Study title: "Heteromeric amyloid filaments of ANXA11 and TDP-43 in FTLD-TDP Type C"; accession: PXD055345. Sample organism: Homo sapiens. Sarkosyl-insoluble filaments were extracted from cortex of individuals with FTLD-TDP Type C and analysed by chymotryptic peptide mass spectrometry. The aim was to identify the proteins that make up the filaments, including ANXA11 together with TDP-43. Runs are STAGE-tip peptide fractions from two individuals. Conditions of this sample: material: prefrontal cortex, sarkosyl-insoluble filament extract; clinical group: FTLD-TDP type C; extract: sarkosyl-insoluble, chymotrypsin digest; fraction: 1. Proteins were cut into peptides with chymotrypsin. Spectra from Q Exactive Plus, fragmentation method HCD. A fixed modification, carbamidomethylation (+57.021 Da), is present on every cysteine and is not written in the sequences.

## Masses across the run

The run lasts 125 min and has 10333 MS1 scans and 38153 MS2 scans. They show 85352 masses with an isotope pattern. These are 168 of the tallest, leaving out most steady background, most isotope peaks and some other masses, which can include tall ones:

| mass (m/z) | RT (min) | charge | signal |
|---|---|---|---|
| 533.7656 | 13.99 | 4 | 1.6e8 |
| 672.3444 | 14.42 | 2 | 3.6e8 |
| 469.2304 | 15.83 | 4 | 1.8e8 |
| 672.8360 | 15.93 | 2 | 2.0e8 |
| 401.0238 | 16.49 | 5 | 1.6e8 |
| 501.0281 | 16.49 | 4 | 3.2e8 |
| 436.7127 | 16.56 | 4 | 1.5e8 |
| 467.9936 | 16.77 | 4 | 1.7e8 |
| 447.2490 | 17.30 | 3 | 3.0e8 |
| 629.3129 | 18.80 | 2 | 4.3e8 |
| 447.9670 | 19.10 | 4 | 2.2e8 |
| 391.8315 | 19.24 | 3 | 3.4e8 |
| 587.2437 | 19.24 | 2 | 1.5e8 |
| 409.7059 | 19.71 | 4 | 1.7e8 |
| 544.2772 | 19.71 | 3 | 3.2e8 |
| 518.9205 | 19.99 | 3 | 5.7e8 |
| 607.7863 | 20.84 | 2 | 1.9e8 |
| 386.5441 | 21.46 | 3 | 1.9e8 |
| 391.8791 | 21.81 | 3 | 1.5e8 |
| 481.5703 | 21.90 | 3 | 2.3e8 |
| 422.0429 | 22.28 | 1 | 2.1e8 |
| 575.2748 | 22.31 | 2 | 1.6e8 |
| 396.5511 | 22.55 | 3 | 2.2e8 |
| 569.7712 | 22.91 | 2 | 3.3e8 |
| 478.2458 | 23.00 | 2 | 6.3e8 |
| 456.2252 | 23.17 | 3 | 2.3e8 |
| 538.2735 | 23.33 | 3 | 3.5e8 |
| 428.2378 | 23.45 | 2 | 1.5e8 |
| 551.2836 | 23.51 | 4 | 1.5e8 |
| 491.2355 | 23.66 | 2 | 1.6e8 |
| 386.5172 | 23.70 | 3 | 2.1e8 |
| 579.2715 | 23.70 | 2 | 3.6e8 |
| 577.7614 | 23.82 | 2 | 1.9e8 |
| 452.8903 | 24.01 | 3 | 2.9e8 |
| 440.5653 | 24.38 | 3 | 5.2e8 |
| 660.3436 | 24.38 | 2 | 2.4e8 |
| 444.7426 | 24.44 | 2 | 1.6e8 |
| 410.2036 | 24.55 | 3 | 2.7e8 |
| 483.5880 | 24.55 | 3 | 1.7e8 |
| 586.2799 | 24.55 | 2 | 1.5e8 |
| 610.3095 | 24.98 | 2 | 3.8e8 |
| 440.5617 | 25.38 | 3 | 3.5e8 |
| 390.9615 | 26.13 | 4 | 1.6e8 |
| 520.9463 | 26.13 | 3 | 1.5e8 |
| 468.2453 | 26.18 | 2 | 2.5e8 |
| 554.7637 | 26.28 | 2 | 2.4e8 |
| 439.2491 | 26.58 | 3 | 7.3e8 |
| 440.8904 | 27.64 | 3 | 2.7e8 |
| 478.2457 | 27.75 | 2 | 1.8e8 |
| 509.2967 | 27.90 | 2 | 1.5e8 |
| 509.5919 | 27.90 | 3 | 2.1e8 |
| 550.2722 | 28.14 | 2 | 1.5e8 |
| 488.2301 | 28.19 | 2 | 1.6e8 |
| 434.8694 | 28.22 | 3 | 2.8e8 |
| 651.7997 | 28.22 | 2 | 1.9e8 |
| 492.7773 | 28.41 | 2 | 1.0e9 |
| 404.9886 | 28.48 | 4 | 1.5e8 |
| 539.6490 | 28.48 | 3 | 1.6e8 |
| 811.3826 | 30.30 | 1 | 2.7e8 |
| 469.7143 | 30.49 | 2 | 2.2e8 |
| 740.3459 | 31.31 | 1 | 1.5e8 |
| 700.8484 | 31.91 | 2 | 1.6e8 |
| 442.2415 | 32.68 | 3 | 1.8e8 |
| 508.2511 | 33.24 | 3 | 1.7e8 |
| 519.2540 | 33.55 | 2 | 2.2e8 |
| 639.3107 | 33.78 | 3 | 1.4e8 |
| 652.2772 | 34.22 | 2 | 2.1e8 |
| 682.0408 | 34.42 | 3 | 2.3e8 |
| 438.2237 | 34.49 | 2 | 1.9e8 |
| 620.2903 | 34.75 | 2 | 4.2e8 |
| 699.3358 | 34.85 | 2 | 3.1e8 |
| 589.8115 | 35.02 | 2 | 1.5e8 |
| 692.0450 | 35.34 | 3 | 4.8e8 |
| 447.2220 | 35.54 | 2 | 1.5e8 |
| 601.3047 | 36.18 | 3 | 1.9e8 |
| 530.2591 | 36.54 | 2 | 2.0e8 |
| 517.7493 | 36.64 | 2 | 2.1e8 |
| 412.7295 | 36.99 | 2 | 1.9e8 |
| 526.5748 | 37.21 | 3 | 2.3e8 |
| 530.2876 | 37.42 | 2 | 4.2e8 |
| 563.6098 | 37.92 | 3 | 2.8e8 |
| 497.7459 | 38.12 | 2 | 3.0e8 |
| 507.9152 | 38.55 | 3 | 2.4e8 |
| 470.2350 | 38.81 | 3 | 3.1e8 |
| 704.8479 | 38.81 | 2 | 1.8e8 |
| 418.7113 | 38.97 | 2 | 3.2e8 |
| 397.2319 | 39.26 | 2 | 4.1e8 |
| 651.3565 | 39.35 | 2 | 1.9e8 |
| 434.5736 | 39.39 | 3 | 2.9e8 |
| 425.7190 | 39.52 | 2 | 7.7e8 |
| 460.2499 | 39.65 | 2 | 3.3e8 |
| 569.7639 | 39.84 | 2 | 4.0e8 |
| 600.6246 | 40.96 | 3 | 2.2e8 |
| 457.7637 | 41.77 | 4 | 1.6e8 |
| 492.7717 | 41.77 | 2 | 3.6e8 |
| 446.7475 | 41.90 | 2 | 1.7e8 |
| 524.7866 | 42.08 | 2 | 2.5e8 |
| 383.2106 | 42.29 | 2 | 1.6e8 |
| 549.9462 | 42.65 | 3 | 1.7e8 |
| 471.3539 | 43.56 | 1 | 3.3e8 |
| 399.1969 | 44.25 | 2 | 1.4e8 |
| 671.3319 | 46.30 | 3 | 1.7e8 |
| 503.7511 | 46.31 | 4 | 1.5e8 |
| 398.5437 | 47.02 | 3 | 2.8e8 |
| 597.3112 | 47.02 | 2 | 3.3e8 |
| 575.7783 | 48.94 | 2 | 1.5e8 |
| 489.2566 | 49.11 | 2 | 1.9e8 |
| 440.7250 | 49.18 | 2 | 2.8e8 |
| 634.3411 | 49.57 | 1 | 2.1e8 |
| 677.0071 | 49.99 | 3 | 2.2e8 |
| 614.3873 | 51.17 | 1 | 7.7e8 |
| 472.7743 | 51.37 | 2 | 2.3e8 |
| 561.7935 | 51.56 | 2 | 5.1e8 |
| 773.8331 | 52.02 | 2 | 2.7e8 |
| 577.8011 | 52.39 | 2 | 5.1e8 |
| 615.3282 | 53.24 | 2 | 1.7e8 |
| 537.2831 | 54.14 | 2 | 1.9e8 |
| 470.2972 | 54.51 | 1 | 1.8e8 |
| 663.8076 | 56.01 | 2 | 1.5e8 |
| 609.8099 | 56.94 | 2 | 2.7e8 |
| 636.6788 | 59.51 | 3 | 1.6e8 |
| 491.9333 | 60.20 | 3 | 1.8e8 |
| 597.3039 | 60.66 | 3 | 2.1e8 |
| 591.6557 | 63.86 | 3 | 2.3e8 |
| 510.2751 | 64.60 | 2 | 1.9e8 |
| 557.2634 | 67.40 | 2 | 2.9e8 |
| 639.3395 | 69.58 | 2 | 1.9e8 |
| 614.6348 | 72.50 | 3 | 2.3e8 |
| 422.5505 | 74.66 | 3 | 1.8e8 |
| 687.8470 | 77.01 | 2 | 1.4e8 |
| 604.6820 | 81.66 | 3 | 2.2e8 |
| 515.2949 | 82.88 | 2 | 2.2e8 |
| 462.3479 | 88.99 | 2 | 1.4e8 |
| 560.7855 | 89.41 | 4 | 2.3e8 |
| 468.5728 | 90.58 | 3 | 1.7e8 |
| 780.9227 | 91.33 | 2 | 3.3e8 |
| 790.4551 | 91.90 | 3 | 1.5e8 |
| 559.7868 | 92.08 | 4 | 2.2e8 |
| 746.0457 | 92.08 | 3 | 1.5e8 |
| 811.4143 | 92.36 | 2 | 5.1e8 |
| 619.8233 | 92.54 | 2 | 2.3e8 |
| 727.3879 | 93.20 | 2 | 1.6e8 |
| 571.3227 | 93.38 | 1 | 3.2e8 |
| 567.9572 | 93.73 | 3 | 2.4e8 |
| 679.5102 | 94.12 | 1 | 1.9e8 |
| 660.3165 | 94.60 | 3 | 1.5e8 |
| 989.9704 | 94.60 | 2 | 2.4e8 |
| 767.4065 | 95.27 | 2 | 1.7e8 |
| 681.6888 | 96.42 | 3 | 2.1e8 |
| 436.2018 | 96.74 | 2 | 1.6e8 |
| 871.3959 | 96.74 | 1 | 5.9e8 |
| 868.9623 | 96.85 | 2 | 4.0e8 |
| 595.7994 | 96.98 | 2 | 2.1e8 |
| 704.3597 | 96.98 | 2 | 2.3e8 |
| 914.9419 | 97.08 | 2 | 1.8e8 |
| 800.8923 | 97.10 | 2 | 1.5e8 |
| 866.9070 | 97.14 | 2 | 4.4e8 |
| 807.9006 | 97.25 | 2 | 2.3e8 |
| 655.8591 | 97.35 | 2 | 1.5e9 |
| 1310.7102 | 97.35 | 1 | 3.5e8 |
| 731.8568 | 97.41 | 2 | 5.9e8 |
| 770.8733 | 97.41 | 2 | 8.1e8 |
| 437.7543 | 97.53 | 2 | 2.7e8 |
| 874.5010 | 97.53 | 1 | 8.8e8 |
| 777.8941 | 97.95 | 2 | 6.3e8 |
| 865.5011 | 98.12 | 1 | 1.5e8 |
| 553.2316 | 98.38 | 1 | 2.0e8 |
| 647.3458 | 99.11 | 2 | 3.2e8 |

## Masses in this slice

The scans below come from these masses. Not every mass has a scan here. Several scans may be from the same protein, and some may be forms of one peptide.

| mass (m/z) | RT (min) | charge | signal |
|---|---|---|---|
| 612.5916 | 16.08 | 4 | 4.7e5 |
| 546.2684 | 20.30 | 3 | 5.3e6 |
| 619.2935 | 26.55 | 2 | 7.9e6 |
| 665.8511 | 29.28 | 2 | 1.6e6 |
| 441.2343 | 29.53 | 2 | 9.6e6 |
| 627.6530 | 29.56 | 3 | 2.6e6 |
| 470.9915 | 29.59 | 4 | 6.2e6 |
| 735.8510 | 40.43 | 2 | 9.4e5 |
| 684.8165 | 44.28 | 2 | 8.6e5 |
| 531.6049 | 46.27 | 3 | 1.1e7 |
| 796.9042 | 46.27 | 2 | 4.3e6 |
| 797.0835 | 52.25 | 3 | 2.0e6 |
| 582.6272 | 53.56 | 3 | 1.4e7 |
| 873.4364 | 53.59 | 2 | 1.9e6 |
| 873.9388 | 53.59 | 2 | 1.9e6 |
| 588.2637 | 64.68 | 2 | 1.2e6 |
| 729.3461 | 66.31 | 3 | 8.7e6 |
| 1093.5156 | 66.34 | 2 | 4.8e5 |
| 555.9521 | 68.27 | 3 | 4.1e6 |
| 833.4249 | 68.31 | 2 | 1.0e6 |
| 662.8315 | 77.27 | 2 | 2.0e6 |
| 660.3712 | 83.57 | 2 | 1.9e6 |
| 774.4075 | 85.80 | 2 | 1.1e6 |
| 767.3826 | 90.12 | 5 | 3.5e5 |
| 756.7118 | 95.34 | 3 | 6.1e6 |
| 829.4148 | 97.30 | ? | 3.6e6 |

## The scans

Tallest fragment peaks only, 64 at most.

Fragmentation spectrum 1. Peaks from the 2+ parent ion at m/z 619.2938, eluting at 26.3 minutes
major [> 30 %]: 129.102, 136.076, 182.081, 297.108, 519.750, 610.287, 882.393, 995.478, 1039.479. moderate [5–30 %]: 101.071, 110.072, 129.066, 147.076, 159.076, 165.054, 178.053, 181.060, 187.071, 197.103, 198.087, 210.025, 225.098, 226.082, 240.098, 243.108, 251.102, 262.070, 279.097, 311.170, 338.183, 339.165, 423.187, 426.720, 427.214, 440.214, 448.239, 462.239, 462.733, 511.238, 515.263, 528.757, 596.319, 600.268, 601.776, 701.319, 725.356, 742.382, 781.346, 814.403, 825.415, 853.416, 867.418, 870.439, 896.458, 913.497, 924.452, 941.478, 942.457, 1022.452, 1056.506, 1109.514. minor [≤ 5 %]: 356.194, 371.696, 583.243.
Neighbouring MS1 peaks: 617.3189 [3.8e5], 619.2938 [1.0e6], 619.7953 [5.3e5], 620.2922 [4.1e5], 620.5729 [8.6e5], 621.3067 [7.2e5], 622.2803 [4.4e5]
Fragment ions:
182.081 → y1
297.108 → y2
781.346 → y6
882.393 → y7
995.478 → y8
1109.514 → y9
243.108 → b2
356.194 → b3
742.382 → b6
371.696 → b6²⁺
870.439 → b7
941.478 → b8
1056.506 → b9
528.757 → b9²⁺
279.097 → y2-H2O
225.098 → b2-H2O
226.082 → b2-NH3
338.183 → b3-H2O
339.165 → b3-NH3
440.214 → b4-NH3
596.319 → b5-NH3
725.356 → b6-NH3
853.416 → b7-NH3
426.720 → b7-H2O²⁺
427.214 → b7-NH3²⁺
924.452 → b8-NH3
462.239 → b8-H2O²⁺
462.733 → b8-NH3²⁺
1039.479 → b9-NH3
519.750 → b9-H2O²⁺
101.071 → a1
610.287 → precursor-H2O²⁺
159.076 → AD-CO internal
187.071 → AD internal
136.076 → Imm-Y
Proposed peptide: QNLTREQADY
Probability: 0.99
From: Spectrin alpha chain, non-erythrocytic 1 (SPTAN1, Q13813)

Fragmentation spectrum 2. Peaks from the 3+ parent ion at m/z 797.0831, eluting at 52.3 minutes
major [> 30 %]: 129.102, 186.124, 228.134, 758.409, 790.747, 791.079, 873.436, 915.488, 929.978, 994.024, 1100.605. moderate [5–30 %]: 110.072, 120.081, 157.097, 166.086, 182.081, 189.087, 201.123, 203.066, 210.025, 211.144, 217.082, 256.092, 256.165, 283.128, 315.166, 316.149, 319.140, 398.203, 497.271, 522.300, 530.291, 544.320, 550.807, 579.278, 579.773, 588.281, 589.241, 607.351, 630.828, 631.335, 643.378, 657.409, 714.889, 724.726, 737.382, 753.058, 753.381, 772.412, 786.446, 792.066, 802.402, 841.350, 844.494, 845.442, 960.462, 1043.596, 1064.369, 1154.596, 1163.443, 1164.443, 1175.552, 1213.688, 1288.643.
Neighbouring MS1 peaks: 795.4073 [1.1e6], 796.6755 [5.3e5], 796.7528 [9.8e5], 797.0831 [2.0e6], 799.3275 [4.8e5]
Fragment ions:
544.320 → y4
657.409 → y5
786.446 → y6
915.488 → y7
522.300 → y8²⁺
1100.605 → y9
550.807 → y9²⁺
1213.688 → y10
607.351 → y10²⁺
714.889 → y12²⁺
772.412 → y13²⁺
873.436 → y15²⁺
929.978 → y16²⁺
994.024 → y17²⁺
724.726 → y19³⁺
758.409 → y20³⁺
217.082 → b2
530.291 → b5
643.378 → b6
845.442 → b8
960.462 → b9
1175.552 → b11
588.281 → b11²⁺
1288.643 → b12
737.382 → b14²⁺
256.092 → b3-H2O
579.278 → b11-H2O²⁺
579.773 → b11-NH3²⁺
189.087 → a2
790.747 → precursor-H2O³⁺
791.079 → precursor-NH3³⁺
186.124 → GK internal
201.123 → LS internal
203.066 → SD internal
315.166 → GKE internal
316.149 → LSD internal
Proposed peptide: DTGKKLSDDNTIGKEEIQQRL as its M+1 isotope
Probability: 0.99
From: Spectrin alpha chain, non-erythrocytic 1 (SPTAN1, Q13813)

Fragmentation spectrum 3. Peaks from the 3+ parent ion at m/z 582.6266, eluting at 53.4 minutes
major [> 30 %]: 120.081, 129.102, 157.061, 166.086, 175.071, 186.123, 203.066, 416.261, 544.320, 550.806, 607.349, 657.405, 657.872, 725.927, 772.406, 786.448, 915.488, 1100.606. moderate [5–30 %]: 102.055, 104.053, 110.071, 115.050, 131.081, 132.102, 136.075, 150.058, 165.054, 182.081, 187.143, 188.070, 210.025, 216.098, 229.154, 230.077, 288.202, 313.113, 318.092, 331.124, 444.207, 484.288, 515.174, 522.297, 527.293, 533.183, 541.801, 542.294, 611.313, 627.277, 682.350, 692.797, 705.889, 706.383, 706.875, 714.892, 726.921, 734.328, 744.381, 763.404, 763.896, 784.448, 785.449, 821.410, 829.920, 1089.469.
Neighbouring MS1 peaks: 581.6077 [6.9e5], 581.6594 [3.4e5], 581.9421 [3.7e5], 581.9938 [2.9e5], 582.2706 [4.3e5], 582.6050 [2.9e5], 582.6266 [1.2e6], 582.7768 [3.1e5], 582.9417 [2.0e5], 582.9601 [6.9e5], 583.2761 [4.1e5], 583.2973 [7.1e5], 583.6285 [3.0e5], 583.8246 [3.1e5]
Fragment ions:
132.102 → y1
288.202 → y2
416.261 → y3
544.320 → y4
657.405 → y5
786.448 → y6
915.488 → y7
522.297 → y8²⁺
1100.606 → y9
550.806 → y9²⁺
607.349 → y10²⁺
657.872 → y11²⁺
714.892 → y12²⁺
772.406 → y13²⁺
829.920 → y14²⁺
203.066 → b2
318.092 → b3
533.183 → b5
1089.469 → b10
527.293 → y4-NH3
541.801 → y9-H2O²⁺
542.294 → y9-NH3²⁺
705.889 → y12-H2O²⁺
706.383 → y12-NH3²⁺
763.404 → y13-H2O²⁺
763.896 → y13-NH3²⁺
821.410 → y14-NH3²⁺
515.174 → b5-H2O
175.071 → a2
186.123 → GK internal
216.098 → NT internal
230.077 → DN internal
313.113 → DNT-H2O internal
331.124 → DNT internal
444.207 → DNTI internal
102.055 → Imm-E
Proposed peptide: SDDNTIGKEEIQQRL
Probability: 0.99
From: Spectrin alpha chain, non-erythrocytic 1 (SPTAN1, Q13813)

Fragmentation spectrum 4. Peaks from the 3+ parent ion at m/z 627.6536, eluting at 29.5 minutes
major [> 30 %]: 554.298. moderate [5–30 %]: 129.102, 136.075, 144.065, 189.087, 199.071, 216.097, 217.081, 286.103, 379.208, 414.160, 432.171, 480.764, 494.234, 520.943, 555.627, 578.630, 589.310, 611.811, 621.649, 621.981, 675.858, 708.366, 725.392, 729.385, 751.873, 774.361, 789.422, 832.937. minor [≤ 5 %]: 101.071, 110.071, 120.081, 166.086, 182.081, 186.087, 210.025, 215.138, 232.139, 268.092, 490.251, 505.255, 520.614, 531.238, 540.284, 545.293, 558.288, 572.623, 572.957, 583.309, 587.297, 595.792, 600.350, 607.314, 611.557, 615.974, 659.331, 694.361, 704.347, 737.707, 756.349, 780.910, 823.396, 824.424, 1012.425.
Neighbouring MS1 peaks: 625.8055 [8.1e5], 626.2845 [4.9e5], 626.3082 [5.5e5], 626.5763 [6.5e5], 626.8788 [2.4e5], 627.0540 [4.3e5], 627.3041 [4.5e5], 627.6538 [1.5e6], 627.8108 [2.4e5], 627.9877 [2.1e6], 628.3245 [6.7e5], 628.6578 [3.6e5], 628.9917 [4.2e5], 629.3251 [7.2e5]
Fragment ions:
166.086 → y1
379.208 → y3
494.234 → y4
607.314 → y5
708.366 → y6
823.396 → y7
490.251 → y8²⁺
554.298 → y9²⁺
611.811 → y10²⁺
675.858 → y11²⁺
725.392 → y12²⁺
789.422 → y13²⁺
832.937 → y14²⁺
555.627 → y14³⁺
589.310 → y15³⁺
217.081 → b2
432.171 → b4
531.238 → b5
659.331 → b6
774.361 → b7
587.297 → b10²⁺
694.361 → b12²⁺
751.873 → b13²⁺
545.293 → y9-H2O²⁺
780.910 → y13-NH3²⁺
824.424 → y14-NH3²⁺
199.071 → b2-H2O
286.103 → b3-H2O
414.160 → b4-H2O
756.349 → b7-H2O
189.087 → a2
621.649 → precursor-H2O³⁺
621.981 → precursor-NH3³⁺
215.138 → TI internal
216.097 → SQ internal
101.071 → Imm-Q
120.081 → Imm-F
Proposed peptide: DTSQVKDKRDTIN(+0.98)GRF
Probability: 0.99
From: Spectrin alpha chain, non-erythrocytic 1 (SPTAN1, Q13813)

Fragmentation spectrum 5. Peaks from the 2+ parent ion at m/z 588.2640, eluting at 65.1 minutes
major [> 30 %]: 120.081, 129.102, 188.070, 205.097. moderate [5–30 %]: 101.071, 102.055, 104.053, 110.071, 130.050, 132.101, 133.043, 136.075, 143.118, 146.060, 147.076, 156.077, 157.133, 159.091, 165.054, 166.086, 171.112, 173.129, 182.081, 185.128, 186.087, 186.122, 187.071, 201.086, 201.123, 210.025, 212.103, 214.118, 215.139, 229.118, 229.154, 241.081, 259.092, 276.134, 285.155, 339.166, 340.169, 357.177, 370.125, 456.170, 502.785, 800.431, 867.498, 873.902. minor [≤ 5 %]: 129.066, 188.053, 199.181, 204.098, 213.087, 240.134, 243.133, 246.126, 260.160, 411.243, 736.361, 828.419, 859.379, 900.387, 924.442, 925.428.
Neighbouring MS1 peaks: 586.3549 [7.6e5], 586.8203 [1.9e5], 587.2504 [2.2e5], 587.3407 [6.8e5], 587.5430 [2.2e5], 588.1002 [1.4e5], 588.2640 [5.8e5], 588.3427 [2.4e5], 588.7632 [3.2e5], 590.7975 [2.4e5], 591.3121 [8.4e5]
Fragment ions:
205.097 → y1
276.134 → y2
171.112 → b2
285.155 → b3
900.387 → b8
143.118 → a2
102.055 → Imm-E
159.091 → Imm-W
Proposed peptide: VANVEEEEAW
Probability: 0.90
From: Spectrin alpha chain, non-erythrocytic 1 (SPTAN1, Q13813)

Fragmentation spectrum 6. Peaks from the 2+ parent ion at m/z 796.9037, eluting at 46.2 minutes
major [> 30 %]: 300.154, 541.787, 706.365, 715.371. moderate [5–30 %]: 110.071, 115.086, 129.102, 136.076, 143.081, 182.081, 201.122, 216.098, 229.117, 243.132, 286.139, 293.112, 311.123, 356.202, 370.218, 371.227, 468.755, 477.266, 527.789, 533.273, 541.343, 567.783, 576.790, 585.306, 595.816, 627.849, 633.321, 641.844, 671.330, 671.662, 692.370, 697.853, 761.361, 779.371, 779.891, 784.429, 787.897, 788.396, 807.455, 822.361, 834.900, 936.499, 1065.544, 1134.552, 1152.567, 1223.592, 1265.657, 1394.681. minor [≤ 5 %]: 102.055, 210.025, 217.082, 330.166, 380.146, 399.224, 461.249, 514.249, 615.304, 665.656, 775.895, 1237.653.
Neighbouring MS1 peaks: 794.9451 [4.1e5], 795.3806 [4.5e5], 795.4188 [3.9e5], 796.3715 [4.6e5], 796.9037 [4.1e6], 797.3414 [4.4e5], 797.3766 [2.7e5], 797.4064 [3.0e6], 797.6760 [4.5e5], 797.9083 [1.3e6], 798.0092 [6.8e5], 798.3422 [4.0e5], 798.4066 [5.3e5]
Fragment ions:
182.081 → y1
311.123 → y2
1223.592 → y10
143.081 → b2
370.218 → b4
356.202 → b7²⁺
477.266 → b9²⁺
541.787 → b10²⁺
585.306 → b11²⁺
641.844 → b12²⁺
706.365 → b13²⁺
293.112 → y2-H2O
807.455 → b8-NH3
936.499 → b9-NH3
468.755 → b9-NH3²⁺
1065.544 → b10-NH3
533.273 → b10-NH3²⁺
1152.567 → b11-NH3
576.790 → b11-NH3²⁺
1265.657 → b12-NH3
697.853 → b13-NH3²⁺
115.086 → a2
787.897 → precursor-H2O²⁺
788.396 → precursor-NH3²⁺
201.122 → SL internal
217.082 → ES internal
243.132 → LE internal
330.166 → ESL internal
102.055 → Imm-E
136.076 → Imm-Y
Proposed peptide: AAARGQRLEESLEY
Probability: 0.99
From: Spectrin alpha chain, non-erythrocytic 1 (SPTAN1, Q13813)

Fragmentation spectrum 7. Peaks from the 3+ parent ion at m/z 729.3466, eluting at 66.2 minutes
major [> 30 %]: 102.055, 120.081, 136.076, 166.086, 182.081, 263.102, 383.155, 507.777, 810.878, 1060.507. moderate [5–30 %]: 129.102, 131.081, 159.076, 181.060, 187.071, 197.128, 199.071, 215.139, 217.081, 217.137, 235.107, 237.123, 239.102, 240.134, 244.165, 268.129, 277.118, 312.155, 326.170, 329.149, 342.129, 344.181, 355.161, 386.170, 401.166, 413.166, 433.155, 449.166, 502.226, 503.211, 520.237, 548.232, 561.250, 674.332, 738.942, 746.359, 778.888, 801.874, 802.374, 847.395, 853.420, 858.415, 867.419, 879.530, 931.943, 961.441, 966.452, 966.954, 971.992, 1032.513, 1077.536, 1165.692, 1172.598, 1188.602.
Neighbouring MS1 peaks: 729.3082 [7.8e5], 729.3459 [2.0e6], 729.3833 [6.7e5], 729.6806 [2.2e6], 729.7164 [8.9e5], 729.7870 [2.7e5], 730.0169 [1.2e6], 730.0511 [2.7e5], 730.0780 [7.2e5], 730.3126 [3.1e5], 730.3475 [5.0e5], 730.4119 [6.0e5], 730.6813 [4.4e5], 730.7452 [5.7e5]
Fragment ions:
166.086 → y1
237.123 → y2
847.395 → b7
961.441 → b8
1060.507 → b9
1188.602 → b10
746.359 → b13²⁺
810.878 → b14²⁺
867.419 → b15²⁺
931.943 → b16²⁺
801.874 → b14-H2O²⁺
858.415 → b15-H2O²⁺
966.452 → b17-H2O²⁺
217.137 → a2
1032.513 → a9
433.155 → SSEE internal
102.055 → Imm-E
120.081 → Imm-F
802.374 → b14-H2O²⁺ M+1
966.954 → b17-H2O²⁺ M+1
Proposed peptide: MISRETENVKSSEEIESAF
Probability: 0.99
From: Spectrin alpha chain, non-erythrocytic 1 (SPTAN1, Q13813)

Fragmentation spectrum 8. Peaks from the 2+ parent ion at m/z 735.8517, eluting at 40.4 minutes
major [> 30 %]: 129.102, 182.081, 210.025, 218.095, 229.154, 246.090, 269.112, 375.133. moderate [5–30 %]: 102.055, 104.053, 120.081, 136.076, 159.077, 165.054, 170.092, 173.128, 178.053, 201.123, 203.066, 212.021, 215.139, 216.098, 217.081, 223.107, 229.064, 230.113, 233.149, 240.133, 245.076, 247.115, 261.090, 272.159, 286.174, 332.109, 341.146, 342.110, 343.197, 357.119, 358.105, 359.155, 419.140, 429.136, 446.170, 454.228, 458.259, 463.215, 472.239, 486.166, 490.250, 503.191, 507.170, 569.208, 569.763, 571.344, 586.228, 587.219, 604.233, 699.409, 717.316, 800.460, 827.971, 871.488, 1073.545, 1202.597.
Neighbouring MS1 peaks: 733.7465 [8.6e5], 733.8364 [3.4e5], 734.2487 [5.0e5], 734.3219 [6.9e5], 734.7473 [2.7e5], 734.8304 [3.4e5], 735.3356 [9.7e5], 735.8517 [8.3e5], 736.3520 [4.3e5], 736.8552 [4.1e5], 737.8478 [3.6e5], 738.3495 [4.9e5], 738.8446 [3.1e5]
Fragment ions:
182.081 → y1
269.112 → y2
201.123 → b2
458.259 → b4
571.344 → b5
699.409 → b6
871.488 → b8
1073.545 → b10
1202.597 → b11
173.128 → a2
332.109 → SDE internal
343.197 → LQT internal
419.140 → SDES internal
102.055 → Imm-E
136.076 → Imm-Y
Proposed peptide: ISEKLQTASDESY
Probability: 0.99
From: Spectrin alpha chain, non-erythrocytic 1 (SPTAN1, Q13813)

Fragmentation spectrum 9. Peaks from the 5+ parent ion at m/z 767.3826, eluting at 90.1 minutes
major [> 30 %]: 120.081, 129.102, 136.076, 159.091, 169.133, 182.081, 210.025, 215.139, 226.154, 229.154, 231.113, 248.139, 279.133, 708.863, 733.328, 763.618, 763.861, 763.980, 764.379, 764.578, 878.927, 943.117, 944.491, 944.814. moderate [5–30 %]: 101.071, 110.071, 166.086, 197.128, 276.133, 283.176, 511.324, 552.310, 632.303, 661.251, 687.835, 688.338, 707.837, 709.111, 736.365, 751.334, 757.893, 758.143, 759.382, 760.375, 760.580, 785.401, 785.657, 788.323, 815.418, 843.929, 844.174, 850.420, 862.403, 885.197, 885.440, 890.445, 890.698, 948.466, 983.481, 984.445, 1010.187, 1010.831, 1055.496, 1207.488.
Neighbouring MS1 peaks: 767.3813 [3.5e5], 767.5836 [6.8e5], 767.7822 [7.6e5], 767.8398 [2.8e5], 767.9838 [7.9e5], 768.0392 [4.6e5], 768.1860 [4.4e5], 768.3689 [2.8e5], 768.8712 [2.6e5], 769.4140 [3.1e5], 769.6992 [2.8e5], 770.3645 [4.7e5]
Fragment ions:
182.081 → y1
279.133 → y2
687.835 → y11²⁺
850.420 → y14²⁺
878.927 → y15²⁺
276.133 → b2
101.071 → a1
248.139 → a2
763.980 → precursor-NH3⁵⁺
110.071 → Imm-H
120.081 → Imm-F
136.076 → Imm-Y
159.091 → Imm-W
688.338 → y11²⁺ M+1
Proposed peptide: QFWDTQPVPKLGEVVNTHGPVEPDKDNIRQEPY
Probability: 0.60
From: Glycylpeptide N-tetradecanoyltransferase 1 (NMT1, P30419), if the peptide is right

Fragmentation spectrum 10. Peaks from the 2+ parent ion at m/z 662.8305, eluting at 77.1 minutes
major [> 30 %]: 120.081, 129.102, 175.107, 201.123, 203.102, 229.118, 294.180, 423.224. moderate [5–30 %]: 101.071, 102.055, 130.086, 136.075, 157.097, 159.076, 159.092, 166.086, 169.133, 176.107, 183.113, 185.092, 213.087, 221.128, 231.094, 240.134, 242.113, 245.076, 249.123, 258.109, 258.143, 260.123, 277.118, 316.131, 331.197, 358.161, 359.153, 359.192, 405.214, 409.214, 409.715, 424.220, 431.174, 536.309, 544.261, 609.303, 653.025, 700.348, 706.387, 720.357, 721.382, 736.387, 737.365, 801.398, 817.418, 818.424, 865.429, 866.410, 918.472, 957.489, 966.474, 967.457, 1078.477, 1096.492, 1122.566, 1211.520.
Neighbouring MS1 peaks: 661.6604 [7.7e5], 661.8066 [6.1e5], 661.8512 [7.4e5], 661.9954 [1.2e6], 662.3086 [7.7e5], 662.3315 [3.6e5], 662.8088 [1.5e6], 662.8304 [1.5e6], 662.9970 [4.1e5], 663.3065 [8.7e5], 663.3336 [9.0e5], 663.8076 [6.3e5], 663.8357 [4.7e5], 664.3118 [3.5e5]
Fragment ions:
166.086 → y1
423.224 → y3
536.309 → y4
736.387 → y6
865.429 → y7
966.474 → y8
1122.566 → y10
203.102 → b2
260.123 → b3
359.192 → b4
277.118 → y2-H2O
405.214 → y3-H2O
185.092 → b2-H2O
242.113 → b3-H2O
175.107 → a2
331.197 → a4
240.134 → TGV-H2O internal
258.143 → TGV internal
431.174 → TEEA internal
102.055 → Imm-E
120.081 → Imm-F
Proposed peptide: TTGVTEEALKEF
Probability: 0.90
From: Spectrin alpha chain, non-erythrocytic 1 (SPTAN1, Q13813)

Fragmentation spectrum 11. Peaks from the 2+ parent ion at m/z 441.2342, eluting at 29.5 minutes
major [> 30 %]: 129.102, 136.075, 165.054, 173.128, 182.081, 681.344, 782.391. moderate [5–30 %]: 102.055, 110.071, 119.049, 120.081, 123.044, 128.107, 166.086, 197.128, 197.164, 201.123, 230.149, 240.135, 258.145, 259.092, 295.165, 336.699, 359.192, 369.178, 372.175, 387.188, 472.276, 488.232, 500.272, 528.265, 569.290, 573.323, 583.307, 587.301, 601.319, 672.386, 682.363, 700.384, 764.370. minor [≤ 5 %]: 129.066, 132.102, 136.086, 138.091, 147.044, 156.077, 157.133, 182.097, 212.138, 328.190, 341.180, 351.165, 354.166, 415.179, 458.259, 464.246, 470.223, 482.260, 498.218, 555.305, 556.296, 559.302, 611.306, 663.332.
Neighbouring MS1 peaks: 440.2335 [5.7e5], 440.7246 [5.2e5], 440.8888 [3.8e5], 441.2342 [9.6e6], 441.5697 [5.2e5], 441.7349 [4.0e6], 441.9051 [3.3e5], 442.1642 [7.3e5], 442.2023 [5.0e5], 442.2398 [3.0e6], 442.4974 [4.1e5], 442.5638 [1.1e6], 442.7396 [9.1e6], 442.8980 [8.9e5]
Fragment ions:
182.081 → y1
295.165 → y2
681.344 → y5
782.391 → y6
201.123 → b2
458.259 → b4
587.301 → b5
700.384 → b6
663.332 → y5-H2O
569.290 → b5-H2O
173.128 → a2
672.386 → a6
212.138 → TK-H2O internal
230.149 → TK internal
240.135 → KE-H2O internal
258.145 → KE internal
259.092 → EE internal
341.180 → TKE-H2O internal
354.166 → EEL-H2O internal
359.192 → TKE internal
369.178 → KEE-H2O internal
372.175 → EEL internal
387.188 → KEE internal
488.232 → TKEE internal
500.272 → KEEL internal
102.055 → Imm-E
136.075 → Imm-Y
Proposed peptide: VTKEELY
Probability: 0.98
From: Spectrin alpha chain, non-erythrocytic 1 (SPTAN1, Q13813)

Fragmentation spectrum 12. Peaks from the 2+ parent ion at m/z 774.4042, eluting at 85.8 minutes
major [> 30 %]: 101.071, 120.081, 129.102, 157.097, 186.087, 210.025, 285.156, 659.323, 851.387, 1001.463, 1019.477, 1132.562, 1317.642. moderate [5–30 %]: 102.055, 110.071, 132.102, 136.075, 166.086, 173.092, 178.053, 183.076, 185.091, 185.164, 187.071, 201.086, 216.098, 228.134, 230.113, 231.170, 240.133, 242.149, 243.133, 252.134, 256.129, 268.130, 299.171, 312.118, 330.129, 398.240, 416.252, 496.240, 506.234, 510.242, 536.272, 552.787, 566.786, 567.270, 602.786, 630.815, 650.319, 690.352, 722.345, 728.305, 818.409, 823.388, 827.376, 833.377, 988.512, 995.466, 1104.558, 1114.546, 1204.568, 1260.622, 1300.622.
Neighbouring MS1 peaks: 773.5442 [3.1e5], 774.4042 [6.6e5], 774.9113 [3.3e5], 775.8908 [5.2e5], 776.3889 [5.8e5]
Fragment ions:
132.102 → y1
231.170 → y2
416.252 → y4
201.086 → b2
330.129 → b3
722.345 → b7
851.387 → b8
1019.477 → b10
510.242 → b10²⁺
1132.562 → b11
566.786 → b11²⁺
1260.622 → b12
630.815 → b12²⁺
1317.642 → b13
659.323 → b13²⁺
398.240 → y4-H2O
183.076 → b2-H2O
312.118 → b3-H2O
496.240 → b5-H2O
833.377 → b8-H2O
1001.463 → b10-H2O
1114.546 → b11-H2O
1300.622 → b13-NH3
650.319 → b13-H2O²⁺
102.055 → a1
173.092 → a2
823.388 → a8
129.102 → GV-CO internal
157.097 → GV internal
186.087 → QG internal
242.149 → IQ internal
243.133 → EL internal
285.156 → QGV internal
299.171 → IQG internal
101.071 → Imm-Q
110.071 → Imm-H
Proposed peptide: EAELAAHEPAIQGVL
Probability: 0.99
From: Spectrin alpha chain, non-erythrocytic 1 (SPTAN1, Q13813)

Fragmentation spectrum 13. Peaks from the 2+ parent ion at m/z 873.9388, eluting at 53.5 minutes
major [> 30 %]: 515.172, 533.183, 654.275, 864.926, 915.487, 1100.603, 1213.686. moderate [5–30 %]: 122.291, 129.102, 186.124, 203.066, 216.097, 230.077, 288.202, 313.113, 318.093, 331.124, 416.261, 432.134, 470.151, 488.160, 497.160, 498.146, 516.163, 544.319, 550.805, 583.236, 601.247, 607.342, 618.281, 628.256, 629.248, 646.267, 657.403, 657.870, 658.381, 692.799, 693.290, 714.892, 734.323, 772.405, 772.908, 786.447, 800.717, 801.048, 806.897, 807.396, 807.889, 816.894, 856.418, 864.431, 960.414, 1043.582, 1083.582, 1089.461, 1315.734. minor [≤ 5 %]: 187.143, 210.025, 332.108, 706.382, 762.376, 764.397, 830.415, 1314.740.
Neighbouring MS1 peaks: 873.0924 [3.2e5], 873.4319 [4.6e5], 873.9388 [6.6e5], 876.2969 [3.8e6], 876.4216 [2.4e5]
Fragment ions:
288.202 → y2
416.261 → y3
544.319 → y4
657.403 → y5
786.447 → y6
915.487 → y7
1043.582 → y8
1100.603 → y9
550.805 → y9²⁺
1213.686 → y10
607.342 → y10²⁺
1314.740 → y11
657.870 → y11²⁺
714.892 → y12²⁺
772.405 → y13²⁺
203.066 → b2
318.093 → b3
432.134 → b4
533.183 → b5
646.267 → b6
1089.461 → b10
807.889 → b14²⁺
1083.582 → y9-NH3
706.382 → y12-NH3²⁺
515.172 → b5-H2O
628.256 → b6-H2O
864.431 → precursor-H2O²⁺
864.926 → precursor-NH3²⁺
186.124 → GK internal
216.097 → NT internal
230.077 → DN internal
313.113 → DNT-H2O internal
331.124 → DNT internal
772.908 → y13²⁺ M+1
1315.734 → y11 M+1
Proposed peptide: SDDNTIGKEEIQQRL as its M+1 isotope
Probability: 0.99
From: Spectrin alpha chain, non-erythrocytic 1 (SPTAN1, Q13813)

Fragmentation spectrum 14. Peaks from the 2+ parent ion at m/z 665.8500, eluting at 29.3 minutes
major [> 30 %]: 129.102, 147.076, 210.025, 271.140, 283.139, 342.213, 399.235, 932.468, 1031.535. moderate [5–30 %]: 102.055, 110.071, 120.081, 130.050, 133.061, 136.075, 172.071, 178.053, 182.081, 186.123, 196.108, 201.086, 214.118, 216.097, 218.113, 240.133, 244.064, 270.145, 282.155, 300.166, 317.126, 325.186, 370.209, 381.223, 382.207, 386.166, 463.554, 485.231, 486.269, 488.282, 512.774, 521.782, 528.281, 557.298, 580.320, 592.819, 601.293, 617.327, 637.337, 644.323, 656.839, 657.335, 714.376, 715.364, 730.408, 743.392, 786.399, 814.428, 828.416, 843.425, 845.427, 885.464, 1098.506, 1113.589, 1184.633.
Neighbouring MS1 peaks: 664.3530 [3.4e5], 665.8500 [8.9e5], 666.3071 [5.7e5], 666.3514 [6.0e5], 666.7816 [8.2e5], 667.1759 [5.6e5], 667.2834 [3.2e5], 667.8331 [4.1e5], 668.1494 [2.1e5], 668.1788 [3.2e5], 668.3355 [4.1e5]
Fragment ions:
147.076 → y1
218.113 → y2
488.282 → y5
617.327 → y6
730.408 → y7
845.427 → y8
932.468 → y9
1031.535 → y10
580.320 → y11²⁺
172.071 → b2
300.166 → b3
399.235 → b4
486.269 → b5
601.293 → b6
714.376 → b7
843.425 → b8
521.782 → b10²⁺
1113.589 → b11
557.298 → b11²⁺
1184.633 → b12
592.819 → b12²⁺
130.050 → y1-NH3
201.086 → y2-NH3
271.140 → y3-H2O
828.416 → y8-NH3
282.155 → b3-H2O
283.139 → b3-NH3
381.223 → b4-H2O
382.207 → b4-NH3
512.774 → b10-H2O²⁺
656.839 → precursor-H2O²⁺
657.335 → precursor-NH3²⁺
186.123 → GK internal
214.118 → AAA internal
342.213 → KAAA internal
102.055 → Imm-E
Proposed peptide: NGKVSDLEKAAAQ
Probability: 0.99
From: Spectrin alpha chain, non-erythrocytic 1 (SPTAN1, Q13813)

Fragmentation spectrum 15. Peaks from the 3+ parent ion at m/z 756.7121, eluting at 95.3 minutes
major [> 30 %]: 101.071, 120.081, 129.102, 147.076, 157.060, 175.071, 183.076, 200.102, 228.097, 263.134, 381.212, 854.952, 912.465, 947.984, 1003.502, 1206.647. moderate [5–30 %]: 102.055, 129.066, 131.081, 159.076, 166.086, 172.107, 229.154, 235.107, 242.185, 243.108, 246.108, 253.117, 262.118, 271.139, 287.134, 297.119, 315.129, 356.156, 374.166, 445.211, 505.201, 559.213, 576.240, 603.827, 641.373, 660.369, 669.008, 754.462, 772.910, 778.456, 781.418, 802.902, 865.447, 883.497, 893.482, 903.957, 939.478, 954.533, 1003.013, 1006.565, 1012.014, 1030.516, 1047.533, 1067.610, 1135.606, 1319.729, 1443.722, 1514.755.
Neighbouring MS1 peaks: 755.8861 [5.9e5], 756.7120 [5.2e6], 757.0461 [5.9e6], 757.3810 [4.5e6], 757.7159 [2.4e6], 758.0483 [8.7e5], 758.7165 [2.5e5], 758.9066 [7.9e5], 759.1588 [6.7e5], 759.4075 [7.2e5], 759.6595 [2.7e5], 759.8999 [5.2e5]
Fragment ions:
166.086 → y1
253.117 → y2
381.212 → y3
778.456 → y6
893.482 → y7
1006.565 → y8
1135.606 → y9
1206.647 → y10
603.827 → y10²⁺
1319.729 → y11
660.369 → y11²⁺
781.418 → y13²⁺
854.952 → y14²⁺
912.465 → y15²⁺
947.984 → y16²⁺
1012.014 → y17²⁺
1047.533 → y18²⁺
175.071 → b2
246.108 → b3
374.166 → b4
235.107 → y2-H2O
772.910 → y13-NH3²⁺
903.957 → y15-NH3²⁺
939.478 → y16-NH3²⁺
1003.013 → y17-H2O²⁺
1003.502 → y17-NH3²⁺
157.060 → b2-H2O
228.097 → b3-H2O
356.156 → b4-H2O
147.076 → a2
131.081 → SA-CO internal
159.076 → SA internal
172.107 → AQ-CO internal
200.102 → AQ internal
242.185 → IK internal
243.108 → NQ internal
262.118 → FN internal
271.139 → AQA internal
287.134 → SAQ internal
315.129 → QAD internal
505.201 → DFNQ internal
101.071 → Imm-Q
102.055 → Imm-E
120.081 → Imm-F
Proposed peptide: SSAQADFNQLAELDRQIKSF
Probability: 0.99
From: Spectrin alpha chain, non-erythrocytic 1 (SPTAN1, Q13813)

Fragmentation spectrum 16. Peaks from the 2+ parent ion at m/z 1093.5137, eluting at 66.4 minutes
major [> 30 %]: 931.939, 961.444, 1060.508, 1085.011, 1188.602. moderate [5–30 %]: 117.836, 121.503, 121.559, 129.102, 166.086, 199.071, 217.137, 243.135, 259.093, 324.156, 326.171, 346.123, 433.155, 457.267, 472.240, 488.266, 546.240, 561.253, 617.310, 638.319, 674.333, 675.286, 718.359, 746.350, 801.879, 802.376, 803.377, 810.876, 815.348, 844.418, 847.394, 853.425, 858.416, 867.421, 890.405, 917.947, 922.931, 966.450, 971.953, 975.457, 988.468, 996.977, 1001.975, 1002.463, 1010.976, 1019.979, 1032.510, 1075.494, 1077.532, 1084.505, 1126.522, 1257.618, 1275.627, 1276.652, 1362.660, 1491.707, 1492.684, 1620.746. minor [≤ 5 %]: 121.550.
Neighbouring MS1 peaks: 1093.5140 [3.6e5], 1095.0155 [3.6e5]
Same neutral mass as scan 7, at another charge and at about the same time. Shared peaks include scan 7's b8, b9, b10, b13²⁺, b14²⁺, b15²⁺, b16²⁺ and y1.
Fragment ions:
166.086 → y1
324.156 → y3
1126.522 → y10
488.266 → b4
617.310 → b5
718.359 → b6
847.394 → b7
961.444 → b8
1060.508 → b9
1188.602 → b10
1275.627 → b11
638.319 → b11²⁺
1362.660 → b12
1491.707 → b13
746.350 → b13²⁺
1620.746 → b14
810.876 → b14²⁺
867.421 → b15²⁺
931.939 → b16²⁺
975.457 → b17²⁺
1010.976 → b18²⁺
1257.618 → b11-H2O
801.879 → b14-H2O²⁺
802.376 → b14-NH3²⁺
858.416 → b15-H2O²⁺
922.931 → b16-H2O²⁺
966.450 → b17-H2O²⁺
1001.975 → b18-H2O²⁺
1002.463 → b18-NH3²⁺
217.137 → a2
1032.510 → a9
1084.505 → precursor-H2O²⁺
1085.011 → precursor-NH3²⁺
243.135 → EI internal
259.093 → EE internal
346.123 → SEE internal
433.155 → SSEE internal
Proposed peptide: MISRETENVKSSEEIESAF
Probability: 0.99
From: Spectrin alpha chain, non-erythrocytic 1 (SPTAN1, Q13813)

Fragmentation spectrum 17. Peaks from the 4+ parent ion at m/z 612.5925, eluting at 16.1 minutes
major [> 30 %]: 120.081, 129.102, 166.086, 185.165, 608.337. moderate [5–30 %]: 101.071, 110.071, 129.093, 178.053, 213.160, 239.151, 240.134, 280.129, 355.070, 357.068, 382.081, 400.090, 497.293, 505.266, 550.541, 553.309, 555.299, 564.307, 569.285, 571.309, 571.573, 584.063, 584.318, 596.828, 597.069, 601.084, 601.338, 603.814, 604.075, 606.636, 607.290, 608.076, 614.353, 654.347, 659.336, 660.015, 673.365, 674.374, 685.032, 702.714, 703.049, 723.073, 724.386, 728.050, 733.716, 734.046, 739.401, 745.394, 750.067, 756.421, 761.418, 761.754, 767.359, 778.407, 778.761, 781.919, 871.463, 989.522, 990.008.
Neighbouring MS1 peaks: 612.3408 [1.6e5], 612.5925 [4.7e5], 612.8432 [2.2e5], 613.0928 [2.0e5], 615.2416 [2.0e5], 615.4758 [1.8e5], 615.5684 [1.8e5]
Fragment ions:
166.086 → y1
280.129 → y2
674.374 → y11²⁺
781.919 → y13²⁺
564.307 → y14³⁺
989.522 → y17²⁺
660.015 → y17³⁺
702.714 → y18³⁺
745.394 → y19³⁺
213.160 → b2
756.421 → b7
614.353 → b11²⁺
723.073 → b19³⁺
739.401 → b7-NH3
185.165 → a2
608.076 → precursor-NH3⁴⁺
101.071 → Imm-Q
120.081 → Imm-F
703.049 → y18³⁺ M+1
Proposed peptide: LVQKSAEKSQKLKEANKQQNF as its M+1 isotope
Probability: 0.90
From: Spectrin alpha chain, non-erythrocytic 1 (SPTAN1, Q13813)

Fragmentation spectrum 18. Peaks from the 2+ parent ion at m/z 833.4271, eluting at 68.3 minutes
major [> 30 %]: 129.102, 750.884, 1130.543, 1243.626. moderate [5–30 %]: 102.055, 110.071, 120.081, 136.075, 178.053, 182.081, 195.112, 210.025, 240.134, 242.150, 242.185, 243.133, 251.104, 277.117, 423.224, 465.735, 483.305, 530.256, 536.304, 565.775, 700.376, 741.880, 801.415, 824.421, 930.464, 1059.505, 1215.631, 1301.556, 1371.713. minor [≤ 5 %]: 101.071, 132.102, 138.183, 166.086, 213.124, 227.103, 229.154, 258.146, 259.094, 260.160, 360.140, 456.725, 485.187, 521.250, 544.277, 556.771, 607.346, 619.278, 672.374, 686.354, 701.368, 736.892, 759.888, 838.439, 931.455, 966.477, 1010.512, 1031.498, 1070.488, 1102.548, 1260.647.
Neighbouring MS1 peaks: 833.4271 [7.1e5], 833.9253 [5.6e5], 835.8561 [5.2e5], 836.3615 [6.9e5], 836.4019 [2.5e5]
Compared with scan 10, this peptide measures about 341.19 Da heavier. The peaks in common include scan 10's y1, y3, y4 and y8. Shifted by that mass: scan 10's b4 to 700.376 (b7 here).
Fragment ions:
166.086 → y1
423.224 → y3
536.304 → y4
607.346 → y5
966.477 → y8
700.376 → b7
801.415 → b8
930.464 → b9
465.735 → b9²⁺
1059.505 → b10
530.256 → b10²⁺
1130.543 → b11
565.775 → b11²⁺
1243.626 → b12
1371.713 → b13
750.884 → b14²⁺
277.117 → y2-H2O
456.725 → b9-H2O²⁺
521.250 → b10-H2O²⁺
556.771 → b11-H2O²⁺
741.880 → b14-H2O²⁺
672.374 → a7
1102.548 → a11
1215.631 → a12
824.421 → precursor-H2O²⁺
240.134 → KE-H2O internal
242.185 → LK internal
258.146 → KE internal
259.094 → EE internal
360.140 → TEE internal
102.055 → Imm-E
120.081 → Imm-F
Proposed peptide: ARNTTGVTEEALKEF
Probability: 0.99
From: Spectrin alpha chain, non-erythrocytic 1 (SPTAN1, Q13813)

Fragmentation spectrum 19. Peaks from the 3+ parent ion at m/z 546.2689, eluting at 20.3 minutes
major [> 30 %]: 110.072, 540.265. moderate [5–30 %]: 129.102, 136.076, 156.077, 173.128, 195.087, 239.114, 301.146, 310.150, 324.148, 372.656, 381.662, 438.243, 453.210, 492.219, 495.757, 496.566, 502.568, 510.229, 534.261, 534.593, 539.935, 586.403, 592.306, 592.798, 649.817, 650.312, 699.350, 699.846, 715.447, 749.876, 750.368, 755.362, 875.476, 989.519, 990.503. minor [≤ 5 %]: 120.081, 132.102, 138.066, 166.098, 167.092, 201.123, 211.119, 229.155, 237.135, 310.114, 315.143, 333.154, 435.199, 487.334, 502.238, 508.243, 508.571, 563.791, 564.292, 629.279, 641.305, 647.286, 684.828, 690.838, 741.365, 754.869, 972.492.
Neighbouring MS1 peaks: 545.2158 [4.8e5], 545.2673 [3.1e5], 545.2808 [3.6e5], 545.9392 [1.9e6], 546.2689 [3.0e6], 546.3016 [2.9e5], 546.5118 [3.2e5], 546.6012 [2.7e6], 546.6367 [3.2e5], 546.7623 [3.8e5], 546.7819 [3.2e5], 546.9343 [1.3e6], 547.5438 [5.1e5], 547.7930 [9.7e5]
Fragment ions:
156.077 → y1
647.286 → y5
324.148 → y5²⁺
381.662 → y6²⁺
699.350 → y12²⁺
239.114 → b2
310.150 → b3
989.519 → b9
138.066 → y1-H2O
629.279 → y5-H2O
315.143 → y5-H2O²⁺
372.656 → y6-H2O²⁺
690.838 → y12-NH3²⁺
972.492 → b9-NH3
211.119 → a2
539.935 → precursor-H2O³⁺
540.265 → precursor-NH3³⁺
237.135 → HV internal
110.072 → Imm-H
699.846 → y12²⁺ M+1
Proposed peptide: THALKHVSDDM(+15.99)KTH as its M+1 isotope
Probability: 0.50

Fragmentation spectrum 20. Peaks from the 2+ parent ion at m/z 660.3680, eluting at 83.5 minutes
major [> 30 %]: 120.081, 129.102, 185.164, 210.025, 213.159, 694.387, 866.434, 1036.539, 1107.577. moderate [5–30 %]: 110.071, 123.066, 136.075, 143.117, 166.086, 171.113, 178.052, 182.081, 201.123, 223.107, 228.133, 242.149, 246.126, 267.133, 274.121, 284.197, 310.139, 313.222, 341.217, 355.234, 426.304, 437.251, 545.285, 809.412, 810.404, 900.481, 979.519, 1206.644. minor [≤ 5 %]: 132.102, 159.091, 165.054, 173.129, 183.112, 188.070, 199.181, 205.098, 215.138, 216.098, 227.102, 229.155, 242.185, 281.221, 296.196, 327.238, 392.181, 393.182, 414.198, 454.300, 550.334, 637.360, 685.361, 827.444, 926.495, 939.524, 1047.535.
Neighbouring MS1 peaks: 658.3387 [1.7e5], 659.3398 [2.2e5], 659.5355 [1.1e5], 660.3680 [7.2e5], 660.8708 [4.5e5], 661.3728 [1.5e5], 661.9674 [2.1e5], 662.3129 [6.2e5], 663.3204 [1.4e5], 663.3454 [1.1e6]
Fragment ions:
182.081 → y1
437.251 → y3
550.334 → y4
637.360 → y5
694.387 → y6
809.412 → y7
866.434 → y8
979.519 → y9
1036.539 → y10
1107.577 → y11
1206.644 → y12
213.159 → b2
284.197 → b3
341.217 → b4
454.300 → b5
545.285 → y11-H2O²⁺
185.164 → a2
313.222 → a4
426.304 → a5
143.117 → VA-CO internal
171.113 → VA internal
173.129 → SI-CO internal
183.112 → SI-H2O internal
201.123 → SI internal
228.133 → VAG internal
242.149 → AGL internal
136.075 → Imm-Y
Proposed peptide: IVAGLGDGSIRVY
Probability: 0.99
From: Regulatory-associated protein of mTOR (RPTOR, Q8N122)

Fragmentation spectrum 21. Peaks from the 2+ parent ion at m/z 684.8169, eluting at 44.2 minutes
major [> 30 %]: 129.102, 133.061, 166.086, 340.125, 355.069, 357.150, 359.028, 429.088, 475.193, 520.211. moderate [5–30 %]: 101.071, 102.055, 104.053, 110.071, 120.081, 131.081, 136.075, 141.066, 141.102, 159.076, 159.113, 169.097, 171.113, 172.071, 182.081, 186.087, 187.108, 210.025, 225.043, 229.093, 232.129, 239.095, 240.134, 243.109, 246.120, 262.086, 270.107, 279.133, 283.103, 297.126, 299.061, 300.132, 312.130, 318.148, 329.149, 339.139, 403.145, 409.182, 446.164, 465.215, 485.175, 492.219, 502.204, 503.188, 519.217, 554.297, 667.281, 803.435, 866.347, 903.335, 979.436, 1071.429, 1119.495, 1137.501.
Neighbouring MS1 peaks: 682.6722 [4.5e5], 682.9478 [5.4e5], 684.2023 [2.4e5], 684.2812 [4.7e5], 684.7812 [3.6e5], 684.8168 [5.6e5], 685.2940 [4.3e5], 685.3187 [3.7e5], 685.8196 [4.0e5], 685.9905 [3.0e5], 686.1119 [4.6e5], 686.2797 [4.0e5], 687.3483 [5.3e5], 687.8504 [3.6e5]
Fragment ions:
133.061 → y1
232.129 → y2
159.076 → b2
403.145 → b4
866.347 → b8
979.436 → b9
1137.501 → b11
141.066 → b2-H2O
270.107 → b3-H2O
1119.495 → b11-H2O
131.081 → a2
102.055 → Imm-E
136.075 → Imm-Y
Proposed peptide: ASEDYGKDLASVN
Probability: 0.99
From: Spectrin alpha chain, non-erythrocytic 1 (SPTAN1, Q13813)

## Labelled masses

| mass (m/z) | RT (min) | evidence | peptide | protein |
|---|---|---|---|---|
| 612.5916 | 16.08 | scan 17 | LVQKSAEKSQKLKEANKQQNF as its M+1 isotope | SPTAN1 |
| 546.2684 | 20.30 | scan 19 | THALKHVSDDM(+15.99)KTH as its M+1 isotope (uncertain) | - |
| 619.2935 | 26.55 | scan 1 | QNLTREQADY | SPTAN1 |
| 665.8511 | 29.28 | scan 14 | NGKVSDLEKAAAQ | SPTAN1 |
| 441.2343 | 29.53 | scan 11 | VTKEELY | SPTAN1 |
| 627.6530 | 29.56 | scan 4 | DTSQVKDKRDTIN(+0.98)GRF | SPTAN1 |
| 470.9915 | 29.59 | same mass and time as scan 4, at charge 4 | DTSQVKDKRDTIN(+0.98)GRF | SPTAN1 |
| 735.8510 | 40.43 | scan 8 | ISEKLQTASDESY | SPTAN1 |
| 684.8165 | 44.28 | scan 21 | ASEDYGKDLASVN | SPTAN1 |
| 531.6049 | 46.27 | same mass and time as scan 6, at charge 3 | AAARGQRLEESLEY | SPTAN1 |
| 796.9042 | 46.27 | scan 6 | AAARGQRLEESLEY | SPTAN1 |
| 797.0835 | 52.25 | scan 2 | DTGKKLSDDNTIGKEEIQQRL as its M+1 isotope | SPTAN1 |
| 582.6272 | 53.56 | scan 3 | SDDNTIGKEEIQQRL | SPTAN1 |
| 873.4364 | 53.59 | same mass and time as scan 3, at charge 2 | SDDNTIGKEEIQQRL | SPTAN1 |
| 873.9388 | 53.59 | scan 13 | SDDNTIGKEEIQQRL as its M+1 isotope | SPTAN1 |
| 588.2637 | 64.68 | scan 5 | VANVEEEEAW | SPTAN1 |
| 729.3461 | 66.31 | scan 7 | MISRETENVKSSEEIESAF | SPTAN1 |
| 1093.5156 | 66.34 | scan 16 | MISRETENVKSSEEIESAF | SPTAN1 |
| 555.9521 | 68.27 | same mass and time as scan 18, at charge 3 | ARNTTGVTEEALKEF | SPTAN1 |
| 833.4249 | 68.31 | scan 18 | ARNTTGVTEEALKEF | SPTAN1 |
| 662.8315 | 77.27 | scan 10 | TTGVTEEALKEF | SPTAN1 |
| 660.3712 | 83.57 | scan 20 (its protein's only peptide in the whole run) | IVAGLGDGSIRVY | RPTOR (rests on one peptide) |
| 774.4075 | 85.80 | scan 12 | EAELAAHEPAIQGVL | SPTAN1 |
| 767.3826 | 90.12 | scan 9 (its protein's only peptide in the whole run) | QFWDTQPVPKLGEVVNTHGPVEPDKDNIRQEPY (uncertain) | NMT1, if the peptide is right (rests on one peptide) |
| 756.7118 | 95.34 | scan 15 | SSAQADFNQLAELDRQIKSF | SPTAN1 |
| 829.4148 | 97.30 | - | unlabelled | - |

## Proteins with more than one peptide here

- Scans 1, 2, 3, 4, 5, 6, 7, 8, 10, 11, 12, 13, 14, 15, 16, 17, 18 and 21: 16 peptides of Spectrin alpha chain, non-erythrocytic 1 (SPTAN1, Q13813). These scans cover residues 1567-1579, 1643-1663, 1682-1694, 1731-1746, 1810-1845, 1859-1872, 1876-1885, 1955-1967, 2141-2160, 2314-2328, 2395-2413 and 2424-2440 of its 2472 residues.